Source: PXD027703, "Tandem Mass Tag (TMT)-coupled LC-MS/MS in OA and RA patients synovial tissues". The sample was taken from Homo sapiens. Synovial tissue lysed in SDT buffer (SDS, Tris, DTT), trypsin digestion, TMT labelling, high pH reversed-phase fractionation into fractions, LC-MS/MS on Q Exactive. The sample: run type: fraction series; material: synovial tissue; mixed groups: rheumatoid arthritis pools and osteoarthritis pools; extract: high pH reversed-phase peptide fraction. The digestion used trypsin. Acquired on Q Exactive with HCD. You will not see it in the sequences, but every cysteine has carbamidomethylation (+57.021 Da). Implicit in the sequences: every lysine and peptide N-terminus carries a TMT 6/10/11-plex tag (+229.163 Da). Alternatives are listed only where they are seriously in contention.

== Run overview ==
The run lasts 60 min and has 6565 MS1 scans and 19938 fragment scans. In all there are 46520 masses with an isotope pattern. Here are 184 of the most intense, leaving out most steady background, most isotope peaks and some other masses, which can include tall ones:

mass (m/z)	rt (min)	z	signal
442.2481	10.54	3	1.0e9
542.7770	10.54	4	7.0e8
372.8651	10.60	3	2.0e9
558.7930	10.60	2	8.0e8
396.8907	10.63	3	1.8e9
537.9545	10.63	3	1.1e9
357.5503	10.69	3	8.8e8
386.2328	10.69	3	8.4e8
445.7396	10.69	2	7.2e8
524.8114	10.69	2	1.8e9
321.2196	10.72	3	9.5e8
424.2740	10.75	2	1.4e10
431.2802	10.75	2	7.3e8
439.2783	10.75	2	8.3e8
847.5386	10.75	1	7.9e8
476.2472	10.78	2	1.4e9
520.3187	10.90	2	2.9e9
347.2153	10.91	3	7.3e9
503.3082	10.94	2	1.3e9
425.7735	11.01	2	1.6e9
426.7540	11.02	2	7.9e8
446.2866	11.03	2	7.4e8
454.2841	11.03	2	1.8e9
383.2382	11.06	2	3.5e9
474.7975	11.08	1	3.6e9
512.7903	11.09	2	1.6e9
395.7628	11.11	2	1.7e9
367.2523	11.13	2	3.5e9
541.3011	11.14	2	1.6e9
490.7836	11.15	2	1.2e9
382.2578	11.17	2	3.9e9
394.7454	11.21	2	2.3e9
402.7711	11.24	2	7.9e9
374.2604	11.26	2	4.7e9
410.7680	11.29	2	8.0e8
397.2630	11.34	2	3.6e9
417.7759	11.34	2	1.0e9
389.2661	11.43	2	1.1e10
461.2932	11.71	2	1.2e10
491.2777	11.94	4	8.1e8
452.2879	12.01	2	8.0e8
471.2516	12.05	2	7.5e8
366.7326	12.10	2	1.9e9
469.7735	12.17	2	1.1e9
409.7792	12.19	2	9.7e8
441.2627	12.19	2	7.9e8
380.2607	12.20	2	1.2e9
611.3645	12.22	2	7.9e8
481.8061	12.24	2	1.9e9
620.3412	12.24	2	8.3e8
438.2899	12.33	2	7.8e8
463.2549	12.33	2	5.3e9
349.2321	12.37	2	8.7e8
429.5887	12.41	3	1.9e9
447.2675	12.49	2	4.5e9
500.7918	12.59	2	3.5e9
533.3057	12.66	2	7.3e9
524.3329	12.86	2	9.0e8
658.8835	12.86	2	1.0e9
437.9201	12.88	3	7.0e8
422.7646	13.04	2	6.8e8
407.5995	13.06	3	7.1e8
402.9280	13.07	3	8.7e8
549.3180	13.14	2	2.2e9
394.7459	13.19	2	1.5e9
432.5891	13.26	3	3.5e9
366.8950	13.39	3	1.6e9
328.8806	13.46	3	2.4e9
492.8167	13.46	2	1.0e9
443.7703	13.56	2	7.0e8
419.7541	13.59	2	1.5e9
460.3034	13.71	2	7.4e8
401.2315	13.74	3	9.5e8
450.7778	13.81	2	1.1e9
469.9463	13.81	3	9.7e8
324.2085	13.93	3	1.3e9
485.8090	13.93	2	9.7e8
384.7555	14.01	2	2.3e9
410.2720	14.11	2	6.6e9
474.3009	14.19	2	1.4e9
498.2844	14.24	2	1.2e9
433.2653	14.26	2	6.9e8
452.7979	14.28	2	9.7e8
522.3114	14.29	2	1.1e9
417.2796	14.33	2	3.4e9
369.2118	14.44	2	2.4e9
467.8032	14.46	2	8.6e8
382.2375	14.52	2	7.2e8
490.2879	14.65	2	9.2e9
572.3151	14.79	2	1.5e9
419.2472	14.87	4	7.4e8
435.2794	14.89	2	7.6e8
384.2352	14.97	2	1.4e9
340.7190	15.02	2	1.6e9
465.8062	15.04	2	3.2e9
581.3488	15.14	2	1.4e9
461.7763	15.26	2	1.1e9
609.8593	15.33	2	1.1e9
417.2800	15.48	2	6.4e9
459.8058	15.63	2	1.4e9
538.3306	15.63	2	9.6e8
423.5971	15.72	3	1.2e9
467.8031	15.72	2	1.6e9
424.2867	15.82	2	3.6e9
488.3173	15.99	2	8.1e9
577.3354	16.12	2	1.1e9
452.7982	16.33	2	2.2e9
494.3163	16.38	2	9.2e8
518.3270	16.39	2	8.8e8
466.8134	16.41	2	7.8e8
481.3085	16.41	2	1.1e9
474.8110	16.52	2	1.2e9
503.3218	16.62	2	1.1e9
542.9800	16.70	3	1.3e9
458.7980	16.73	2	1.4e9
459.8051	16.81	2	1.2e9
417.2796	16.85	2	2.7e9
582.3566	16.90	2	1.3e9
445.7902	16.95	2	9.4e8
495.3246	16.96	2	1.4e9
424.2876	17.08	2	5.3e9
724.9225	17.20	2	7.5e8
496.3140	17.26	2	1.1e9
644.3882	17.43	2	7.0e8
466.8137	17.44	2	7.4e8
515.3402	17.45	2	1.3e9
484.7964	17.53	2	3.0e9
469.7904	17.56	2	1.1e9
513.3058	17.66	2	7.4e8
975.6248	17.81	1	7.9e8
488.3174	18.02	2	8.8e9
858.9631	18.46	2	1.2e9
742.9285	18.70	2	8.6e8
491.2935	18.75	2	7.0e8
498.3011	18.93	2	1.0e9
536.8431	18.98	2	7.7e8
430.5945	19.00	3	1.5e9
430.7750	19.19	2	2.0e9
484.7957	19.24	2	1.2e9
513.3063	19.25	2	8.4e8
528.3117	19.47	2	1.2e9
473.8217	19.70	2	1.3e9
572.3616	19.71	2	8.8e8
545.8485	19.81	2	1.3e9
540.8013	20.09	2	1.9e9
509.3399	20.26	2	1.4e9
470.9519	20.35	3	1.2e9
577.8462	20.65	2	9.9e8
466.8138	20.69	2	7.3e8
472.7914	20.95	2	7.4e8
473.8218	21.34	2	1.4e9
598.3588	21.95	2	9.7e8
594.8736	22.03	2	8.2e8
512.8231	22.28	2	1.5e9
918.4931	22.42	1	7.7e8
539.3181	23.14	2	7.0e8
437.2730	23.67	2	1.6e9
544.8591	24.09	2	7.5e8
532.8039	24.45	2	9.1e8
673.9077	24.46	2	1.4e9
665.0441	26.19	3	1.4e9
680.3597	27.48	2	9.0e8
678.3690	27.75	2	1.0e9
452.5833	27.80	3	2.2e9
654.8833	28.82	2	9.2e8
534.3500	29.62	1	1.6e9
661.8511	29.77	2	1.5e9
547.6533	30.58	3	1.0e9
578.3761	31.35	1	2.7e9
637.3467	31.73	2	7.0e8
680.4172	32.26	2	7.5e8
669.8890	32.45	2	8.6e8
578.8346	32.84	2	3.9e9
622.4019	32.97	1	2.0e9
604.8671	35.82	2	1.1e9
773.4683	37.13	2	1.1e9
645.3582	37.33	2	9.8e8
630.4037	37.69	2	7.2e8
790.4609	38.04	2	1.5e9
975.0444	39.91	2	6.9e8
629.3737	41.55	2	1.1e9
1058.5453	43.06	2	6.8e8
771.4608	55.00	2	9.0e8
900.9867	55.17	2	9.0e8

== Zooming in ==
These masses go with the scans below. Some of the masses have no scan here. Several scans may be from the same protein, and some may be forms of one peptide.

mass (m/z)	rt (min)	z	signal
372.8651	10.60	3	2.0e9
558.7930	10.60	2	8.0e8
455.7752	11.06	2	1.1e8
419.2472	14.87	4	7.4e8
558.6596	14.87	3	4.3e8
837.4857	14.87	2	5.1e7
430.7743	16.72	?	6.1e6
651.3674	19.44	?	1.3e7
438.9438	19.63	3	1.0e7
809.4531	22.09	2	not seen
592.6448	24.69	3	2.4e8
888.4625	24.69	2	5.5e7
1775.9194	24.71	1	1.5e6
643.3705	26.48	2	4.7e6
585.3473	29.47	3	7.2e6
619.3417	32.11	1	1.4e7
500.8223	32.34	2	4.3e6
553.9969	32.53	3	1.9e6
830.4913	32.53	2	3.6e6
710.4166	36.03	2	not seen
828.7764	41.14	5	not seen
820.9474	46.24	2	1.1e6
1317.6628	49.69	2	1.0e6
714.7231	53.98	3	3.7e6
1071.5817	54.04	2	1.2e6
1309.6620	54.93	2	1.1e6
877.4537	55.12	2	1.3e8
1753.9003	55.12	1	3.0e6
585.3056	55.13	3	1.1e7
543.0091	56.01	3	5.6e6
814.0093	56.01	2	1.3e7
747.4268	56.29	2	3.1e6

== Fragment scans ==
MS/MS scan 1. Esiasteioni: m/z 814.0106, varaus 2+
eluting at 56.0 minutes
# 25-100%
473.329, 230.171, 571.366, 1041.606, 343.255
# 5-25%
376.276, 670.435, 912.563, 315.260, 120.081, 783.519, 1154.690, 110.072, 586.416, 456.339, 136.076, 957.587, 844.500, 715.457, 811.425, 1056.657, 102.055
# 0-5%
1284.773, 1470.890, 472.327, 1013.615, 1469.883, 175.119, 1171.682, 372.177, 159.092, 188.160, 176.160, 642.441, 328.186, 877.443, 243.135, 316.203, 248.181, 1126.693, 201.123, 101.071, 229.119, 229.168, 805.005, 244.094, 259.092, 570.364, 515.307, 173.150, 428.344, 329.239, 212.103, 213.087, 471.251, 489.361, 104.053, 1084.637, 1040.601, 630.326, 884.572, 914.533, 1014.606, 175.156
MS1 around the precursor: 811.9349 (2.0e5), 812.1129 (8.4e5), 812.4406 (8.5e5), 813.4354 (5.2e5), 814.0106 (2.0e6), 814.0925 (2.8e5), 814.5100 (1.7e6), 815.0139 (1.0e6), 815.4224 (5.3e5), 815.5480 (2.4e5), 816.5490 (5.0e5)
Peak labels:
376.276: y1
473.329: y2
586.416: y3
715.457: y4
844.500: y5
957.587: y6
1056.657: y7
1171.682: y8
1284.773: y9
343.255: b1
456.339: b2
571.366: b3
670.435: b4
783.519: b5
912.563: b6
1041.606: b7
1154.690: b8
315.260: a1
428.344: a2
642.441: a4
884.572: a6
1013.615: a7
1126.693: a8
805.005: p-H2O++
201.123: internal LD-CO
229.119: internal LD
243.135: internal LE
259.092: internal EE
328.186: internal LDV
372.177: internal LEE
102.055: immonium E
230.171: intact tag
Sequence: ILDVLEEIPK (confident)
Protein: NADH dehydrogenase [ubiquinone] 1 alpha subcomplex subunit 5 (NDUFA5, Q16718)

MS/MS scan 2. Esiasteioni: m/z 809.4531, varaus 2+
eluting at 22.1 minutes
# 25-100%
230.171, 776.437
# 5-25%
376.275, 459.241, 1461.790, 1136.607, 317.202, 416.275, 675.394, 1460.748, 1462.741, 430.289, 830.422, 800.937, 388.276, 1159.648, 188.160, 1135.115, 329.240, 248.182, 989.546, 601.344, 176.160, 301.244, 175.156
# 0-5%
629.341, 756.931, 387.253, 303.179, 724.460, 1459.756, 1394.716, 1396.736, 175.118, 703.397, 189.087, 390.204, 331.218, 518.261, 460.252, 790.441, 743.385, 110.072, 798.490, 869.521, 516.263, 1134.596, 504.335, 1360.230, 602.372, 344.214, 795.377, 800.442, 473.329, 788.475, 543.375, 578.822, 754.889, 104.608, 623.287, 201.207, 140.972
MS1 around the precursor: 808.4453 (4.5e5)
Peak labels:
376.275: y1
504.335: y2
675.394: y5
788.475: y6
989.546: y8
1159.648: y10
344.214: b2
459.241: b3
516.263: b4
629.341: b5
743.385: b6
830.422: b7
601.344: y4-NH3
800.442: p-H2O++
800.937: p-NH3++
230.171: intact tag
Sequence: GGDGINSIGGGQK (confident)
Protein: Procollagen-lysine,2-oxoglutarate 5-dioxygenase 2 (PLOD2, O00469)

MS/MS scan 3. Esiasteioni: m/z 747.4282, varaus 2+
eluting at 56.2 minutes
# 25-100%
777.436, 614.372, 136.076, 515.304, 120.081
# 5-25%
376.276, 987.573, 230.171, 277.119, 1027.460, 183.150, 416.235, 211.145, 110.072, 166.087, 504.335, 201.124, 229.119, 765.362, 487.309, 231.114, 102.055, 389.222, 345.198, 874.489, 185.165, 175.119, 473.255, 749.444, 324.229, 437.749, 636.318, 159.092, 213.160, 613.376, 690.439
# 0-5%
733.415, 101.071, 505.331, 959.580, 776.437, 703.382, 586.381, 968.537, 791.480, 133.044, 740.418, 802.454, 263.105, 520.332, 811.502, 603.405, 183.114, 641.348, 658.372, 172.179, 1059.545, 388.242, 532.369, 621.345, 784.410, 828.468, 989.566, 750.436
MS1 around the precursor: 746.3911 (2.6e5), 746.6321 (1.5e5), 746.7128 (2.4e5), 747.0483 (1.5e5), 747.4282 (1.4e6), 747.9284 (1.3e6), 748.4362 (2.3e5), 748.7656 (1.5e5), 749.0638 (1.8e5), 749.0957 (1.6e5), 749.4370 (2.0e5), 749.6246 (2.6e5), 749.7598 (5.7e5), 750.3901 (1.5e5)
Peak labels:
166.087: y1
345.198: b1
416.235: b2
515.304: b3
614.372: b4
777.436: b5
874.489: b6
987.573: b7
277.119: y2-H2O
388.242: a2
487.309: a3
586.381: a4
749.444: a5
959.580: a7
183.150: internal PI-CO
185.165: internal LV-CO
201.124: internal VE-CO
211.145: internal PI
213.160: internal LV
229.119: internal VE
324.229: internal PIL
102.055: immonium E
120.081: immonium F
136.076: immonium Y
230.171: intact tag
Sequence: DAVVYPILVEF (confident)
Protein: Hypoxia up-regulated protein 1 (HYOU1, Q9Y4L1)

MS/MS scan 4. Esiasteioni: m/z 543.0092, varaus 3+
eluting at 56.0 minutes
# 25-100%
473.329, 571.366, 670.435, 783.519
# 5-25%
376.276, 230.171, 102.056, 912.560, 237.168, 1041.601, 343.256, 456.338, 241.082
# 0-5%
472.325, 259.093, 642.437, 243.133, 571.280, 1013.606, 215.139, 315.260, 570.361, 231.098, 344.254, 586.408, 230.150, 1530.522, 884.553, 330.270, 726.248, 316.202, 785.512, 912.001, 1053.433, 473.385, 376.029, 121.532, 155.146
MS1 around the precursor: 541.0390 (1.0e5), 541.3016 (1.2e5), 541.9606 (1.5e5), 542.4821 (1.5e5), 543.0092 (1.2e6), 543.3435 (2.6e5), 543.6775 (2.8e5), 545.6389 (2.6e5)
Same neutral mass as scan 1, at another charge and at about the same time. The peaks in common include that scan's b3, b4, b5, b6, b7, y1, y2 and y3.
Peak labels:
376.276: y1
473.329: y2
237.168: y2++
586.408: y3
343.256: b1
456.338: b2
571.366: b3
670.435: b4
783.519: b5
912.560: b6
1041.601: b7
315.260: a1
642.437: a4
1013.606: a7
215.139: internal LE-CO
231.098: internal EE-CO
241.082: internal EE-H2O
243.133: internal LE
259.093: internal EE
102.056: immonium E
230.171: intact tag
Sequence: ILDVLEEIPK (confident)
Protein: NADH dehydrogenase [ubiquinone] 1 alpha subcomplex subunit 5 (NDUFA5, Q16718)

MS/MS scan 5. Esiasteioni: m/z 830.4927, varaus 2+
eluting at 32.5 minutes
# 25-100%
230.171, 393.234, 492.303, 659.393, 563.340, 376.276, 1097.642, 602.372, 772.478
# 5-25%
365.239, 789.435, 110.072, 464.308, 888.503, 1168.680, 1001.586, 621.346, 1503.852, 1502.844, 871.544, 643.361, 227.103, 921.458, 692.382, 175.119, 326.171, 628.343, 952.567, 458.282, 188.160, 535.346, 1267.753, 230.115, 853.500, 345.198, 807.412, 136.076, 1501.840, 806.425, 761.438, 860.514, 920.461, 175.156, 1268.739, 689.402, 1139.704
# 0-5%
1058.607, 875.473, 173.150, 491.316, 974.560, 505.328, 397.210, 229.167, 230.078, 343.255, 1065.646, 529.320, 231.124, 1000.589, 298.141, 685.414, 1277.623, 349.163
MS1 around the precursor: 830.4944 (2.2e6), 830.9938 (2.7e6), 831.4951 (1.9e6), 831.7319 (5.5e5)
Peak labels:
376.276: y1
602.372: y3
659.393: y4
772.478: y5
871.544: y6
1000.589: y7
1097.642: y8
1168.680: y9
1267.753: y10
393.234: b1
492.303: b2
563.340: b3
789.435: b5
888.503: b6
1001.586: b7
1058.607: b8
365.239: a1
464.308: a2
535.346: a3
761.438: a5
860.514: a6
227.103: internal PE
298.141: internal APE
326.171: internal PEV
397.210: internal VAPE
136.076: immonium Y
230.171: intact tag
Sequence: YVAPEVLGPEK (confident)
Protein: MAP kinase-activated protein kinase 2 (MAPKAPK2, P49137) (or a close relative)

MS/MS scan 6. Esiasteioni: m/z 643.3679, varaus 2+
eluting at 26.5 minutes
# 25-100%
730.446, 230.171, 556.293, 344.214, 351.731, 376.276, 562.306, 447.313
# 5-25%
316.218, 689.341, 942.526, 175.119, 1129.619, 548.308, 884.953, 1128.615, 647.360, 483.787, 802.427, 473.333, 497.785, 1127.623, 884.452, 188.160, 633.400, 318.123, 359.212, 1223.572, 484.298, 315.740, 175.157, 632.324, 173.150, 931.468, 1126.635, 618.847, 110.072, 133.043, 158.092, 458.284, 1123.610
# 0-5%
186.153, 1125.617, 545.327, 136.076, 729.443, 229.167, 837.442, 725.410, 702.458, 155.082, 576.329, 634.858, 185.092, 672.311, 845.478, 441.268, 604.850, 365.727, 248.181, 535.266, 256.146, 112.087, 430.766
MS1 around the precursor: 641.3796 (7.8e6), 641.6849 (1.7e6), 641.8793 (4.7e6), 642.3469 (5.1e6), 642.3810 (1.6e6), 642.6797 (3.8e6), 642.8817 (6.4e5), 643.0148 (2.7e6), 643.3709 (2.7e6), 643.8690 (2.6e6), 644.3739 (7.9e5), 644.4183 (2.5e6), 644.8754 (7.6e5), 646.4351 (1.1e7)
Peak labels:
376.276: y1
447.313: y2
633.400: y3
730.446: y4
365.727: y4++
845.478: y5
942.526: y6
344.214: b1
441.268: b2
556.293: b3
316.218: a1
634.858: p-NH3++
230.171: intact tag
Sequence: NPDPWAK (confident)
Protein: Serotransferrin (TF, P02787)

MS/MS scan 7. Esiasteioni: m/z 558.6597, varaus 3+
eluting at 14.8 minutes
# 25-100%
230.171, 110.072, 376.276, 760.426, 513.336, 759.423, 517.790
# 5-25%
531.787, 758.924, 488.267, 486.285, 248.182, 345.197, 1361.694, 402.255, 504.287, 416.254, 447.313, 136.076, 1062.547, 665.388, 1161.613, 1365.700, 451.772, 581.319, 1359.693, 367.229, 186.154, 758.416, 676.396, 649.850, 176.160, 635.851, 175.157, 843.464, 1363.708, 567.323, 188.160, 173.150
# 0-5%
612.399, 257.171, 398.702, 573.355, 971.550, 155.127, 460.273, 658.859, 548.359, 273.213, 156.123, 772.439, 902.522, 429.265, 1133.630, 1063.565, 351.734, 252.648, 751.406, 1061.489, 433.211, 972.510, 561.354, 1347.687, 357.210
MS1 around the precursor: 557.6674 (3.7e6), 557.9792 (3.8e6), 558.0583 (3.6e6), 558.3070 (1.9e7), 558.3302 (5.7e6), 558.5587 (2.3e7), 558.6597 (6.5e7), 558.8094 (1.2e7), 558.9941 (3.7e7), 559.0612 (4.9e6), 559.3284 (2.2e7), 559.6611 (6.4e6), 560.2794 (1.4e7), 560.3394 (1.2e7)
Peak labels:
376.276: y1
513.336: y2
257.171: y2++
612.399: y3
772.439: y4
843.464: y5
972.510: y6
665.388: y7++
345.197: b1
351.734: b2++
416.254: b3++
902.522: b4
451.772: b4++
1062.547: b5
531.787: b5++
1161.613: b6
581.319: b6++
649.850: b7++
110.072: immonium H
230.171: intact tag
Sequence: DKEACVHK (confident)
Protein: Serotransferrin (TF, P02787)

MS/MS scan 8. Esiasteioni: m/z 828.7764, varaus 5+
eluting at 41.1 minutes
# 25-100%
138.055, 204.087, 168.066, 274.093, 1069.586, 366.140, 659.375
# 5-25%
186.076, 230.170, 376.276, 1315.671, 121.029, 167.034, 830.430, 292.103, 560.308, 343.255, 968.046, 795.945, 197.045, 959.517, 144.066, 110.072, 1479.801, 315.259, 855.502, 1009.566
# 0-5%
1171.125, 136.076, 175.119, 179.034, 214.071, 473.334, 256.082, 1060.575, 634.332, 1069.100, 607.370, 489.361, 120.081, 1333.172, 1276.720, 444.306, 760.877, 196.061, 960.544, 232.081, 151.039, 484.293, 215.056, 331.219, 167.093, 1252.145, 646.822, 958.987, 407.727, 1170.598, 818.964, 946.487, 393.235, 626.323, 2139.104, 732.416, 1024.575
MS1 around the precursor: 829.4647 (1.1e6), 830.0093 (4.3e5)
Peak labels:
376.276: y1
1276.720: y9
560.308: b3
659.375: b4
855.502: b6
138.055: HexNAc fragment
144.066: HexNAc fragment
168.066: HexNAc-2H2O
186.076: HexNAc-H2O
204.087: HexNAc
274.093: NeuAc-H2O
292.103: NeuAc
366.140: HexHexNAc
968.046: Y0++
1069.586: Y1++
1171.125: Y2++
1252.145: Y3++
1333.172: Y4++
136.076: immonium Y
230.170: intact tag
Sequence: CGLVPVLAENYN[Glycan:HexNAc4Hex5NeuAc2]K (fairly confident)
Protein: Serotransferrin (TF, P02787)

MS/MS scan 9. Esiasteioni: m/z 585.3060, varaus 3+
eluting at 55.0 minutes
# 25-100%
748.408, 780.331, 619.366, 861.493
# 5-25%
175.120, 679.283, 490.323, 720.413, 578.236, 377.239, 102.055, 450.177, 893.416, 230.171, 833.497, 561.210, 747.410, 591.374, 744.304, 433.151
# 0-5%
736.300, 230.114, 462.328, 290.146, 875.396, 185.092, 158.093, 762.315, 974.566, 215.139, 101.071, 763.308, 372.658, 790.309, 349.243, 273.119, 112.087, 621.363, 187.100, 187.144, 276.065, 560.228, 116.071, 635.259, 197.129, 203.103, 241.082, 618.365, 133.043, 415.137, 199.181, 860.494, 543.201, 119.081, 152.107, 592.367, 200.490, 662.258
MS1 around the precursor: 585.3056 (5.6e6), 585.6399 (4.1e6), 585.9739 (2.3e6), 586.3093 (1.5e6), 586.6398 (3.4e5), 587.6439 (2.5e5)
Peak labels:
175.120: y1
290.146: y2
450.177: y3
578.236: y4
679.283: y5
780.331: y6
893.416: y7
377.239: b1
490.323: b2
619.366: b3
748.408: b4
861.493: b5
158.093: y1-NH3
273.119: y2-NH3
433.151: y3-NH3
560.228: y4-H2O
561.210: y4-NH3
662.258: y5-NH3
762.315: y6-H2O
763.308: y6-NH3
349.243: a1
462.328: a2
591.374: a3
720.413: a4
833.497: a5
185.092: internal TT-H2O
187.144: internal LT-CO
197.129: internal LT-H2O
203.103: internal TT
215.139: internal LT
230.114: internal TQ
276.065: internal CD
101.071: immonium Q
102.055: immonium E
112.087: immonium R-NH3
133.043: immonium C(cam)
230.171: intact tag
Sequence: FLEELLTTQCDR (confident)
Protein: Myosin regulatory light chain 11 (MYL11, Q96A32)

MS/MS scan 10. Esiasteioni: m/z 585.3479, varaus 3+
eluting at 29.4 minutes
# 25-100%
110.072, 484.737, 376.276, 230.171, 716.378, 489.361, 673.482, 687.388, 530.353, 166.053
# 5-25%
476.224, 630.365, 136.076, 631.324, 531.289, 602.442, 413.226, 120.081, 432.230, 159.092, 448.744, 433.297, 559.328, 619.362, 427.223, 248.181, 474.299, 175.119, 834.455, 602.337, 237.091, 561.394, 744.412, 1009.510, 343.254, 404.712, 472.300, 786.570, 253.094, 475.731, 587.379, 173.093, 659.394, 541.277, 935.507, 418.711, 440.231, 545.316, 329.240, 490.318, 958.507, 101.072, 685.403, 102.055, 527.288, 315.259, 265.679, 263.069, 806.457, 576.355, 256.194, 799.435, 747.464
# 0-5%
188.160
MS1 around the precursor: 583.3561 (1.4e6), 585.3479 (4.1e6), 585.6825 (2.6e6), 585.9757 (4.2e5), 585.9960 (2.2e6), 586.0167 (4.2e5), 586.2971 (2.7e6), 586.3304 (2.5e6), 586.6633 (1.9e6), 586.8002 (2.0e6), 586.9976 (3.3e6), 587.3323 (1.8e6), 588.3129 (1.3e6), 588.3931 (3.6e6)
Peak labels:
376.276: y1
489.361: y2
602.442: y3
673.482: y4
786.570: y5
329.240: b1
545.316: b3
602.337: b4
716.378: b5
427.223: b6++
484.737: b7++
541.277: b8++
418.711: b6-NH3++
475.731: b7-H2O++
476.224: b7-NH3++
253.094: internal HD
102.055: immonium E
110.072: immonium H
230.171: intact tag
Sequence: VSEGNHDIALIK (confident)
Protein: Plasma kallikrein (KLKB1, P03952)

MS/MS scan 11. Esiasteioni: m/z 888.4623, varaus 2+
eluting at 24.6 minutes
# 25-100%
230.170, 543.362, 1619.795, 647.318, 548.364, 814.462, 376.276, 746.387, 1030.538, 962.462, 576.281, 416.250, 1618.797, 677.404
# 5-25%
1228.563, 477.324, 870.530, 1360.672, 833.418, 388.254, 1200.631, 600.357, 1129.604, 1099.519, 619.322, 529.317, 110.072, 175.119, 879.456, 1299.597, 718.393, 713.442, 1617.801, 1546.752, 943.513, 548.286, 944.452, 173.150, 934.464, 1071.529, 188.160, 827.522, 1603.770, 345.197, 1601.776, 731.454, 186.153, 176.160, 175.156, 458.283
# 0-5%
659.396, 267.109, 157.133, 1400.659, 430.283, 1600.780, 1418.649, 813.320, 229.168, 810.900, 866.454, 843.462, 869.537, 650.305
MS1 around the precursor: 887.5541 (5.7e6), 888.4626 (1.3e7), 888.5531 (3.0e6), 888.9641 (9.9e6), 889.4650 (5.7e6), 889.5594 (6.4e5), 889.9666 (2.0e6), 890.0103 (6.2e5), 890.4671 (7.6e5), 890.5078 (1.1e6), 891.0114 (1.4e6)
Peak labels:
376.276: y1
477.324: y2
548.364: y3
677.404: y4
814.462: y5
943.513: y6
1030.538: y7
1129.604: y8
1360.672: y10
416.250: b1
576.281: b2
647.318: b3
746.387: b4
833.418: b5
962.462: b6
1099.519: b7
1228.563: b8
1299.597: b9
650.305: b9++
1400.659: b10
659.396: y4-H2O
944.452: b6-H2O
388.254: a1
548.286: a2
619.322: a3
718.393: a4
934.464: a6
1071.529: a7
879.456: p-H2O++
267.109: internal EH
110.072: immonium H
230.170: intact tag
Sequence: WCAVSEHEATK (confident)
Protein: Serotransferrin (TF, P02787)

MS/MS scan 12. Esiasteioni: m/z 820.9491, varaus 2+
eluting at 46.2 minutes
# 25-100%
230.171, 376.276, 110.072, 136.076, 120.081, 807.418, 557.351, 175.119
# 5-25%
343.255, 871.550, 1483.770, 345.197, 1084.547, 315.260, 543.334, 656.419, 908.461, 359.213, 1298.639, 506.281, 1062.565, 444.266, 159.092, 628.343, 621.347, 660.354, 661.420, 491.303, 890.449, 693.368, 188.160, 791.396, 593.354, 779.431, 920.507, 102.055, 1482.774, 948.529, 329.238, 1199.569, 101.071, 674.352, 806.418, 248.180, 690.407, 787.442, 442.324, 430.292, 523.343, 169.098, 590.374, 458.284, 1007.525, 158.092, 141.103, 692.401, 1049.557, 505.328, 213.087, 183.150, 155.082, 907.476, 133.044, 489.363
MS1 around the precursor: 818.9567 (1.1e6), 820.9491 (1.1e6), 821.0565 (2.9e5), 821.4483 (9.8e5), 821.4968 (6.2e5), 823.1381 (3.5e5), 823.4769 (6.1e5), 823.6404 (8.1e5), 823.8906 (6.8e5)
Peak labels:
175.119: y1
693.368: y6
1084.547: y9
1199.569: y10
1298.639: y11
343.255: b1
442.324: b2
557.351: b3
656.419: b4
948.529: b6
1062.565: b7
158.092: y1-NH3
315.260: a1
102.055: immonium E
136.076: immonium Y
230.171: intact tag
Sequence: IVDVYENLYAGR (confident)
Protein: MAP kinase-activated protein kinase 2 (MAPKAPK2, P49137)

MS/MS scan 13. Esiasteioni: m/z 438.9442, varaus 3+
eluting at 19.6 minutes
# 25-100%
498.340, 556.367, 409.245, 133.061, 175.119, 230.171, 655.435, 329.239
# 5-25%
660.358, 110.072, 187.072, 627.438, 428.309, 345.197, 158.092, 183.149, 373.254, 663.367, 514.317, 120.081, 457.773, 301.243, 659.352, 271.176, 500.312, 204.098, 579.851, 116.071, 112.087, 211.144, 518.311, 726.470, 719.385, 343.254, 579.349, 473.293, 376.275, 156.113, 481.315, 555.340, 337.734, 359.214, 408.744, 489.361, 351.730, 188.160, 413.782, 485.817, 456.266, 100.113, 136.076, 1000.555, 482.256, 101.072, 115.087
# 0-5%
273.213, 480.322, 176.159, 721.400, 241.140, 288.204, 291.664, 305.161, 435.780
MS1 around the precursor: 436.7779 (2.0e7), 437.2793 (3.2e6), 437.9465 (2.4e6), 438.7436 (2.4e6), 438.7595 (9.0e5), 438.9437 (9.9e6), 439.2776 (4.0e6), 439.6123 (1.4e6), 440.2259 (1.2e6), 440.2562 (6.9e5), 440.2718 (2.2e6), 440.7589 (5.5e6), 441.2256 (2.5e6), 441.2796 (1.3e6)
Peak labels:
175.119: y1
288.204: y2
498.340: y4
485.817: y6++
345.197: b1
351.730: b2++
409.245: b3++
457.773: b4++
514.317: b5++
158.092: y1-NH3
271.176: y2-NH3
481.315: y4-NH3
112.087: immonium R-NH3
230.171: intact tag
Sequence: DKDPILR (confident)
Protein: 26S proteasome non-ATPase regulatory subunit 1 (PSMD1, Q99460)

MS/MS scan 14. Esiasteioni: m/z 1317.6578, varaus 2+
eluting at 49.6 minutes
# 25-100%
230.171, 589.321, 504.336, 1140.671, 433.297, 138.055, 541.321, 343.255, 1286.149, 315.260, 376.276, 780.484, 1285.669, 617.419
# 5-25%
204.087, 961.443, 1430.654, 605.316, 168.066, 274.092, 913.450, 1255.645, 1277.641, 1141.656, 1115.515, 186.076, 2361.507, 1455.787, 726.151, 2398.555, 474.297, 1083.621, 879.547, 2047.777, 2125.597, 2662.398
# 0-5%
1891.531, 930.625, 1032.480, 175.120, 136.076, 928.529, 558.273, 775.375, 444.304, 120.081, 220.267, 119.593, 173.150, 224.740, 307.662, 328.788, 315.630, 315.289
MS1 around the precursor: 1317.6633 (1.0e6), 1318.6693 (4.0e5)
Peak labels:
376.276: y1
433.297: y2
504.336: y3
617.419: y4
780.484: y5
879.547: y6
1083.621: y8
1140.671: y9
1455.787: y12
343.255: b1
474.297: b2
589.321: b3
775.375: b5
961.443: b7
1032.480: b8
315.260: a1
1285.669: p-CH4SO++
120.081: immonium F
136.076: immonium Y
230.171: intact tag
Sequence: IMN[Deamidated]GEADAM[Oxidation]SLDGGFVYIAGK (confident)
Protein: Serotransferrin (TF, P02787)

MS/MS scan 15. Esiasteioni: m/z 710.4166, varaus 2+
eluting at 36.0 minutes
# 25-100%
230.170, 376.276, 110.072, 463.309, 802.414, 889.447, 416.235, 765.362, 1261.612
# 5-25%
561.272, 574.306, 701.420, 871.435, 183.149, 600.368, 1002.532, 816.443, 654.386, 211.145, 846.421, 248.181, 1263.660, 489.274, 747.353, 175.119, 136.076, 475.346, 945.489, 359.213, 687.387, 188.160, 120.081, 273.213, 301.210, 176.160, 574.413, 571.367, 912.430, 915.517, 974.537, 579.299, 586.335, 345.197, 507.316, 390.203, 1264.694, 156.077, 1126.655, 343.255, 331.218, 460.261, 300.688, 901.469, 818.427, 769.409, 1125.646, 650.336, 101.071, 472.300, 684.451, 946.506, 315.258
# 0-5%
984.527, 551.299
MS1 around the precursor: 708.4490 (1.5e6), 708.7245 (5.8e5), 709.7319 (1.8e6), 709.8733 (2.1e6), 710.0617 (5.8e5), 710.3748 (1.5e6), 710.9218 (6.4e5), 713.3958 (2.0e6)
Peak labels:
376.276: y1
475.346: y2
574.413: y3
345.197: b1
561.272: b3
747.353: b4
846.421: b5
945.489: b6
818.427: a5
230.170: intact tag
Sequence: DTDWVVVK (confident)
Protein: Phosphatidylinositol 4-kinase type 2-alpha (PI4K2A, Q9BTU6)
Probably mixed in: ETNLDSLPLVDTHSK, 3+, precursor 709.73. Ions: b2 460.261, y2 463.309, b3 574.306, y3 600.368, b4 687.387, y4 701.420, b5 802.414, y5 816.443, b6 889.447, y6 915.517, b7 1002.532, y8 1125.646

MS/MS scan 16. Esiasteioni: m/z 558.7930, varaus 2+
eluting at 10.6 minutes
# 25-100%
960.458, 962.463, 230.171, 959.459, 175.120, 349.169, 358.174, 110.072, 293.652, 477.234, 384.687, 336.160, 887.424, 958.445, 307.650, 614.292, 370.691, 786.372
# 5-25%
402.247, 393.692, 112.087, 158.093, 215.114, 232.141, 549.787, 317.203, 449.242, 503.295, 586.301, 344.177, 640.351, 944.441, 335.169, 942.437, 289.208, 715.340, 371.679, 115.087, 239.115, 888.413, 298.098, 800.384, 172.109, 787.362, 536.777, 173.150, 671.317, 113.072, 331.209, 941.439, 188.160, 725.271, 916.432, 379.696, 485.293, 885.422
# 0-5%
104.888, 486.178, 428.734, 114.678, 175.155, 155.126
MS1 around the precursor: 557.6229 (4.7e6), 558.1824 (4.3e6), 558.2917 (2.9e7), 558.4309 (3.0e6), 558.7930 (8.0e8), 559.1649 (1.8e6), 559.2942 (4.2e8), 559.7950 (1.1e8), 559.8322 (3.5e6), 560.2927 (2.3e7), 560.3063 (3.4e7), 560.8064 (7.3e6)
Peak labels:
175.120: y1
232.141: y2
331.209: y3
402.247: y4
503.295: y5
640.351: y6
800.384: y7
317.203: b1
477.234: b2
614.292: b3
715.340: b4
358.174: b4++
786.372: b5
393.692: b5++
158.093: y1-NH3
215.114: y2-NH3
349.169: b4-H2O++
384.687: b5-H2O++
289.208: a1
449.242: a2
586.301: a3
549.787: p-H2O++
239.115: internal HT
298.098: internal CH
110.072: immonium H
112.087: immonium R-NH3
230.171: intact tag
Sequence: SCHTAVGR (confident)
Protein: Serotransferrin (TF, P02787)

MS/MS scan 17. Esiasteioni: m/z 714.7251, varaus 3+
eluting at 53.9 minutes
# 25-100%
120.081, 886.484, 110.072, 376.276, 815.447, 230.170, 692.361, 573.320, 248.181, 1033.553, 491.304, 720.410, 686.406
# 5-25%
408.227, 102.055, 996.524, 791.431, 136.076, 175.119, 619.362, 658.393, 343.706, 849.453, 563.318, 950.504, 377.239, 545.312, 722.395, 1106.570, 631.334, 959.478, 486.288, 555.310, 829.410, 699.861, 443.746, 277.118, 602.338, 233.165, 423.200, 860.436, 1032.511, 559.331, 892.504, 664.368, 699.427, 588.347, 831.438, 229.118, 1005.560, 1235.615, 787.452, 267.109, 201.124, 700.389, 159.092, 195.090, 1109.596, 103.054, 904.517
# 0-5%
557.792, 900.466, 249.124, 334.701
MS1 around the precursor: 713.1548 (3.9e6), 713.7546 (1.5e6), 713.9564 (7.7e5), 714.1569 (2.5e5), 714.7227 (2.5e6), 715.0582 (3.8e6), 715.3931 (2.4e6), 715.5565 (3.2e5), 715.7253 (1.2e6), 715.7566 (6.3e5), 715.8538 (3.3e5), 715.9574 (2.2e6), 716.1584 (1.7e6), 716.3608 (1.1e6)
Peak labels:
376.276: y1
491.304: y2
619.362: y3
720.410: y4
849.453: y5
996.524: y6
555.310: y7++
486.288: b3
573.320: b4
686.406: b5
815.447: b6
886.484: b7
1033.553: b8
602.338: y3-NH3
831.438: y5-H2O
787.452: a6
1005.560: a8
201.124: internal SL
249.124: internal FE-CO
277.118: internal FE
408.227: internal FIF
102.055: immonium E
120.081: immonium F
230.170: intact tag
Sequence: AANSLEAFIFETQDK (confident)
Protein: Hypoxia up-regulated protein 1 (HYOU1, Q9Y4L1)

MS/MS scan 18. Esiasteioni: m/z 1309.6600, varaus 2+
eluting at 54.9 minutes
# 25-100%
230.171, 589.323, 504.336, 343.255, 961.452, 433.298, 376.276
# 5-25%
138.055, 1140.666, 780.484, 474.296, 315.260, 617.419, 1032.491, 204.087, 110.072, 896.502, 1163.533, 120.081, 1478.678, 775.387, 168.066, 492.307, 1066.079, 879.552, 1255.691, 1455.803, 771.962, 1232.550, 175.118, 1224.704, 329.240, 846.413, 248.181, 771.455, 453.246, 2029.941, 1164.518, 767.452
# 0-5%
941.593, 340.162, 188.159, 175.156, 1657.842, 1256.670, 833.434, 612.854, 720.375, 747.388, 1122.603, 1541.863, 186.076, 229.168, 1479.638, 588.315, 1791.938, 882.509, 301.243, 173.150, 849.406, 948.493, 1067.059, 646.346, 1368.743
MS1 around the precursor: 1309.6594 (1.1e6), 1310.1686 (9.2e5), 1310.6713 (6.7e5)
Relative to scan 14, this peptide measures about 16.00 Da lighter. Shared peaks include scan 14's y1, y2, y3, y4, y5, y6, y9 and y12.
Peak labels:
376.276: y1
433.298: y2
504.336: y3
617.419: y4
780.484: y5
879.552: y6
1140.666: y9
1255.691: y10
1455.803: y12
343.255: b1
474.296: b2
589.323: b3
646.346: b4
775.387: b5
961.452: b7
1032.491: b8
1163.533: b9
1478.678: b12
1232.550: b10-H2O
315.260: a1
747.388: a5
120.081: immonium F
230.171: intact tag
Sequence: IMN[Deamidated]GEADAMSLDGGFVYIAGK (fairly confident)
Protein: Serotransferrin (TF, P02787)

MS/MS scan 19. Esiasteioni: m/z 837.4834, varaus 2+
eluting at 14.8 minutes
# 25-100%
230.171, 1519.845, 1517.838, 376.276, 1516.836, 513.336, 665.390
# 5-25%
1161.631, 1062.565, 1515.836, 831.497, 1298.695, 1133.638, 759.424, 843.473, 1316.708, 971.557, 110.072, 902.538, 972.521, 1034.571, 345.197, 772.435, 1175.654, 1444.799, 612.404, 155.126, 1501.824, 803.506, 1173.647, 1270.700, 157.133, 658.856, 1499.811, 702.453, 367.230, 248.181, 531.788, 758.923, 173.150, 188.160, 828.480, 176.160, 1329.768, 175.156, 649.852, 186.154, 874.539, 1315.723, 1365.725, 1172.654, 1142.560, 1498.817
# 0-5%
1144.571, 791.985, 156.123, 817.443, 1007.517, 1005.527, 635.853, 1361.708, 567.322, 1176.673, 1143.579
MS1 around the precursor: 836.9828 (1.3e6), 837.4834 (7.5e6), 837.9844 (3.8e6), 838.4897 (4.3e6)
The same neutral mass as scan 7, in a different charge state and at about the same time. Shared peaks include that scan's b7++, y1, y2, y3, y4, y5, y6 and y7++.
Peak labels:
376.276: y1
513.336: y2
612.404: y3
772.435: y4
843.473: y5
972.521: y6
1329.768: y7
665.390: y7++
345.197: b1
702.453: b2
831.497: b3
902.538: b4
1062.565: b5
531.788: b5++
1161.631: b6
1298.695: b7
649.852: b7++
803.506: a3
874.539: a4
1034.571: a5
1133.638: a6
1270.700: a7
828.480: p-H2O++
110.072: immonium H
230.171: intact tag
Sequence: DKEACVHK (confident)
Protein: Serotransferrin (TF, P02787)

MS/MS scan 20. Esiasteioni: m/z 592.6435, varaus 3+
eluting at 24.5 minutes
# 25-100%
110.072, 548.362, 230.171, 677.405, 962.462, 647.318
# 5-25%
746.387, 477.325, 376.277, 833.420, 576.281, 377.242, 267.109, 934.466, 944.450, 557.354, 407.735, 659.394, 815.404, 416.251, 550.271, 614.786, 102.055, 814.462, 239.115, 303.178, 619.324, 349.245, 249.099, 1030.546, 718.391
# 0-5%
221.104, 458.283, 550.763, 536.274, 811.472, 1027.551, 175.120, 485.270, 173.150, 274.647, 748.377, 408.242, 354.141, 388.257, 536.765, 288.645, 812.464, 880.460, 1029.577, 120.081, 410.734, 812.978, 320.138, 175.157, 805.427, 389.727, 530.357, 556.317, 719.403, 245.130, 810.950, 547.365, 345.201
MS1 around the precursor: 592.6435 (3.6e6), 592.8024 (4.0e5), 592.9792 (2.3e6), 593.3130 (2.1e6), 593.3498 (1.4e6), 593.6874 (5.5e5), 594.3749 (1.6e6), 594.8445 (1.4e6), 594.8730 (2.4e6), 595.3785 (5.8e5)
Same neutral mass as scan 11, at another charge and at about the same time. The peaks in common include scan 11's b5, b6, y1, y2, y3, y4, y5 and y7.
Peak labels:
376.277: y1
477.325: y2
548.362: y3
677.405: y4
814.462: y5
407.735: y5++
1030.546: y7
416.251: b1
576.281: b2
647.318: b3
746.387: b4
833.420: b5
962.462: b6
614.786: b8++
659.394: y4-H2O
815.404: b5-H2O
944.450: b6-H2O
388.257: a1
619.324: a3
718.391: a4
805.427: a5
934.466: a6
239.115: internal EH-CO
249.099: internal EH-H2O
267.109: internal EH
354.141: internal SEH
102.055: immonium E
110.072: immonium H
230.171: intact tag
Sequence: WCAVSEHEATK (confident)
Protein: Serotransferrin (TF, P02787)

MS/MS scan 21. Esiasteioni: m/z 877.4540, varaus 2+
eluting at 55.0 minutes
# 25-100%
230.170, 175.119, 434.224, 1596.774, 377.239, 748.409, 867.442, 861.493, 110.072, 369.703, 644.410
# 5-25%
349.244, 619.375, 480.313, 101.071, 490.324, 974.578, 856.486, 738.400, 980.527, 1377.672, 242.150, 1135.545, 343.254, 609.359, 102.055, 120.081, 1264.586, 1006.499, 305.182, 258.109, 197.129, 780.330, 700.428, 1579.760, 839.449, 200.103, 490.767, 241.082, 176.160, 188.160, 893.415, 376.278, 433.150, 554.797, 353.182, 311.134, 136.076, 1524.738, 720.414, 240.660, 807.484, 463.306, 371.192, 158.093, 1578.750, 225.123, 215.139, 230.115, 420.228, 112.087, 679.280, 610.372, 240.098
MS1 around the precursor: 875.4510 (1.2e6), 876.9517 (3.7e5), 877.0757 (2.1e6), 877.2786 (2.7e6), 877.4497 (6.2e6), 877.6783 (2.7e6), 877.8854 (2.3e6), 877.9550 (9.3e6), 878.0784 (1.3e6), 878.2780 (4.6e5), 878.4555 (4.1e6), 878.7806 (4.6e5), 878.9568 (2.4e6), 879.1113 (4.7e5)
The same neutral mass as scan 9, in a different charge state and at about the same time. The peaks in common include that scan's b1, b2, b4, b5, y1, y5, y6 and y7.
Peak labels:
175.119: y1
679.280: y5
780.330: y6
893.415: y7
1006.499: y8
1135.545: y9
1264.586: y10
1377.672: y11
377.239: b1
490.324: b2
748.409: b4
861.493: b5
974.578: b6
158.093: y1-NH3
433.150: y3-NH3
349.244: a1
720.414: a4
101.071: immonium Q
102.055: immonium E
112.087: immonium R-NH3
120.081: immonium F
230.170: intact tag
Sequence: FLEELLTTQCDR (confident)
Protein: Myosin regulatory light chain 11 (MYL11, Q96A32)
Probably mixed in: LHEEEIQELQAQIQEQHVQIDVDVSKPDLTAALR, 5+, precursor 877.08. Ions: b2 480.313, b3 609.359, y6 644.410, b4 738.400, y8 856.486, b5 867.442, b6 980.527

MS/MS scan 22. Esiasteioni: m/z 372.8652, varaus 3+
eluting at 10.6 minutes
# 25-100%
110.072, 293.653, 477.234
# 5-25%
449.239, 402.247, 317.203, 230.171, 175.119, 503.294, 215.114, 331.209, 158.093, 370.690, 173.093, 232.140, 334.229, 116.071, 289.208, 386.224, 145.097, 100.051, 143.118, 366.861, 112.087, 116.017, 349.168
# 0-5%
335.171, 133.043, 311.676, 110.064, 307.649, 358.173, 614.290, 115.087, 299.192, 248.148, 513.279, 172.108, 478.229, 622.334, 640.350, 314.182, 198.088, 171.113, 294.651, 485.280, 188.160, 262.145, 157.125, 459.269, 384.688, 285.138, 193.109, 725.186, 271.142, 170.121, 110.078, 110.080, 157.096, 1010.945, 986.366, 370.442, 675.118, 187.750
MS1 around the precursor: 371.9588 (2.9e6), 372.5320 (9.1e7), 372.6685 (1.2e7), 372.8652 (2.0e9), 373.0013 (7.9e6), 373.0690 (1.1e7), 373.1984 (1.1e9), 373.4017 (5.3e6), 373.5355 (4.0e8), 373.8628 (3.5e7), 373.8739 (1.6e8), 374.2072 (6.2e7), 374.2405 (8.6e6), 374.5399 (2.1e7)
Same neutral mass as scan 16, at another charge and at about the same time. The peaks in common include that scan's b3, b4++, y1, y2, y3, y4, y5 and y6.
Peak labels:
175.119: y1
232.140: y2
331.209: y3
402.247: y4
503.294: y5
640.350: y6
317.203: b1
477.234: b2
614.290: b3
307.649: b3++
358.173: b4++
158.093: y1-NH3
215.114: y2-NH3
314.182: y3-NH3
485.280: y5-H2O
622.334: y6-H2O
311.676: y6-H2O++
349.168: b4-H2O++
384.688: b5-H2O++
289.208: a1
449.239: a2
366.861: p-H2O+++
143.118: internal AV-CO
145.097: internal TA-CO
157.096: internal VG
171.113: internal AV
173.093: internal TA
110.072: immonium H
112.087: immonium R-NH3
133.043: immonium C(cam)
230.171: intact tag
Sequence: SCHTAVGR (confident)
Protein: Serotransferrin (TF, P02787)

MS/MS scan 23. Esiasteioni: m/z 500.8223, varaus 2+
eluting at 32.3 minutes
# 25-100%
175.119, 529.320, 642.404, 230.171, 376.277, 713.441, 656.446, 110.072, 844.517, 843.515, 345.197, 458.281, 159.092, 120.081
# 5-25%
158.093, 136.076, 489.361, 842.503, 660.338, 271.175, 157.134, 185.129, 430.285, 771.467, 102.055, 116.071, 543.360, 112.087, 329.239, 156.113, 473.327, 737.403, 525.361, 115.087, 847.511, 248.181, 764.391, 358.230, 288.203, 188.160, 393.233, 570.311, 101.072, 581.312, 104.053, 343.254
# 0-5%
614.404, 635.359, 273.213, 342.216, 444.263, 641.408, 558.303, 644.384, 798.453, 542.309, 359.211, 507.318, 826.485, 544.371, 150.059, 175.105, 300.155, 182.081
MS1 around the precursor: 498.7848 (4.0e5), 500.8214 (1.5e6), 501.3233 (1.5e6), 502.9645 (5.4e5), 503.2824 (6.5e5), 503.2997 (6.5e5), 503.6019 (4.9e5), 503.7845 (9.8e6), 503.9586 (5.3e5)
Peak labels:
175.119: y1
288.203: y2
543.360: y5
656.446: y6
345.197: b1
458.281: b2
529.320: b3
642.404: b4
713.441: b5
158.093: y1-NH3
271.175: y2-NH3
342.216: y3-NH3
430.285: a2
614.404: a4
157.134: internal LA-CO
185.129: internal LA
112.087: immonium R-NH3
230.171: intact tag
Sequence: DLALAIR (confident)
Protein: Macrophage-capping protein (CAPG, P40121)

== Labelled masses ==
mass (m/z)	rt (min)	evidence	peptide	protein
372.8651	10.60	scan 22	SCHTAVGR	TF
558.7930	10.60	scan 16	SCHTAVGR	TF
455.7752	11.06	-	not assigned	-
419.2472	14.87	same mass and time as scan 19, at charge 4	DKEACVHK	TF
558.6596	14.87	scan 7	DKEACVHK	TF
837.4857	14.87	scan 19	DKEACVHK	TF
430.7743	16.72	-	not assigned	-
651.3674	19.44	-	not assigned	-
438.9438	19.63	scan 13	DKDPILR	PSMD1
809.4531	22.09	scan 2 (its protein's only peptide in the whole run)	GGDGINSIGGGQK	PLOD2 (rests on one peptide)
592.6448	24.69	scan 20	WCAVSEHEATK	TF
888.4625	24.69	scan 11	WCAVSEHEATK	TF
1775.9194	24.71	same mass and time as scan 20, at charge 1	WCAVSEHEATK	TF
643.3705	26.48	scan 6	NPDPWAK	TF
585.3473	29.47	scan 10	VSEGNHDIALIK	KLKB1
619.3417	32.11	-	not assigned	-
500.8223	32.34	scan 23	DLALAIR	CAPG
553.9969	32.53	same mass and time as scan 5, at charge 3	YVAPEVLGPEK	MAPKAPK2 (or a close relative)
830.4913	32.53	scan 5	YVAPEVLGPEK	MAPKAPK2 (or a close relative)
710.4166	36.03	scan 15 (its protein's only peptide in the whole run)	DTDWVVVK	PI4K2A (rests on one peptide)
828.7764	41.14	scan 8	CGLVPVLAENYN[Glycan:HexNAc4Hex5NeuAc2]K	TF
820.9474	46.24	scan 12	IVDVYENLYAGR	MAPKAPK2
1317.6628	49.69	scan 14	IMN[Deamidated]GEADAM[Oxidation]SLDGGFVYIAGK	TF
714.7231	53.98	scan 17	AANSLEAFIFETQDK	HYOU1
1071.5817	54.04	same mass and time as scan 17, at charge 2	AANSLEAFIFETQDK	HYOU1
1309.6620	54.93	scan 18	IMN[Deamidated]GEADAMSLDGGFVYIAGK	TF
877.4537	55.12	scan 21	FLEELLTTQCDR	MYL11
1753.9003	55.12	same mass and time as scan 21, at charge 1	FLEELLTTQCDR	MYL11
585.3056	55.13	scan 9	FLEELLTTQCDR	MYL11
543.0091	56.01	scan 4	ILDVLEEIPK	NDUFA5
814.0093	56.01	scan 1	ILDVLEEIPK	NDUFA5
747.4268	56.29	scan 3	DAVVYPILVEF	HYOU1

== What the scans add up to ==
- Scans 3 and 17: 2 peptides of Hypoxia up-regulated protein 1 (HYOU1, Q9Y4L1). These scans cover residues 439-449 and 739-753 of its 999 residues.
- Scans 5 and 12: 2 peptides of MAP kinase-activated protein kinase 2 (MAPKAPK2, P49137). These scans cover residues 120-131 and 229-239 of its 400 residues. 1 of the peptides could also come from a close relative.
- Scans 6, 7, 8, 11, 14, 16, 18, 19, 20 and 22: 6 peptides of Serotransferrin (TF, P02787). These scans cover residues 27-37, 400-433, 468-475, 565-571 and 611-618 of its 698 residues.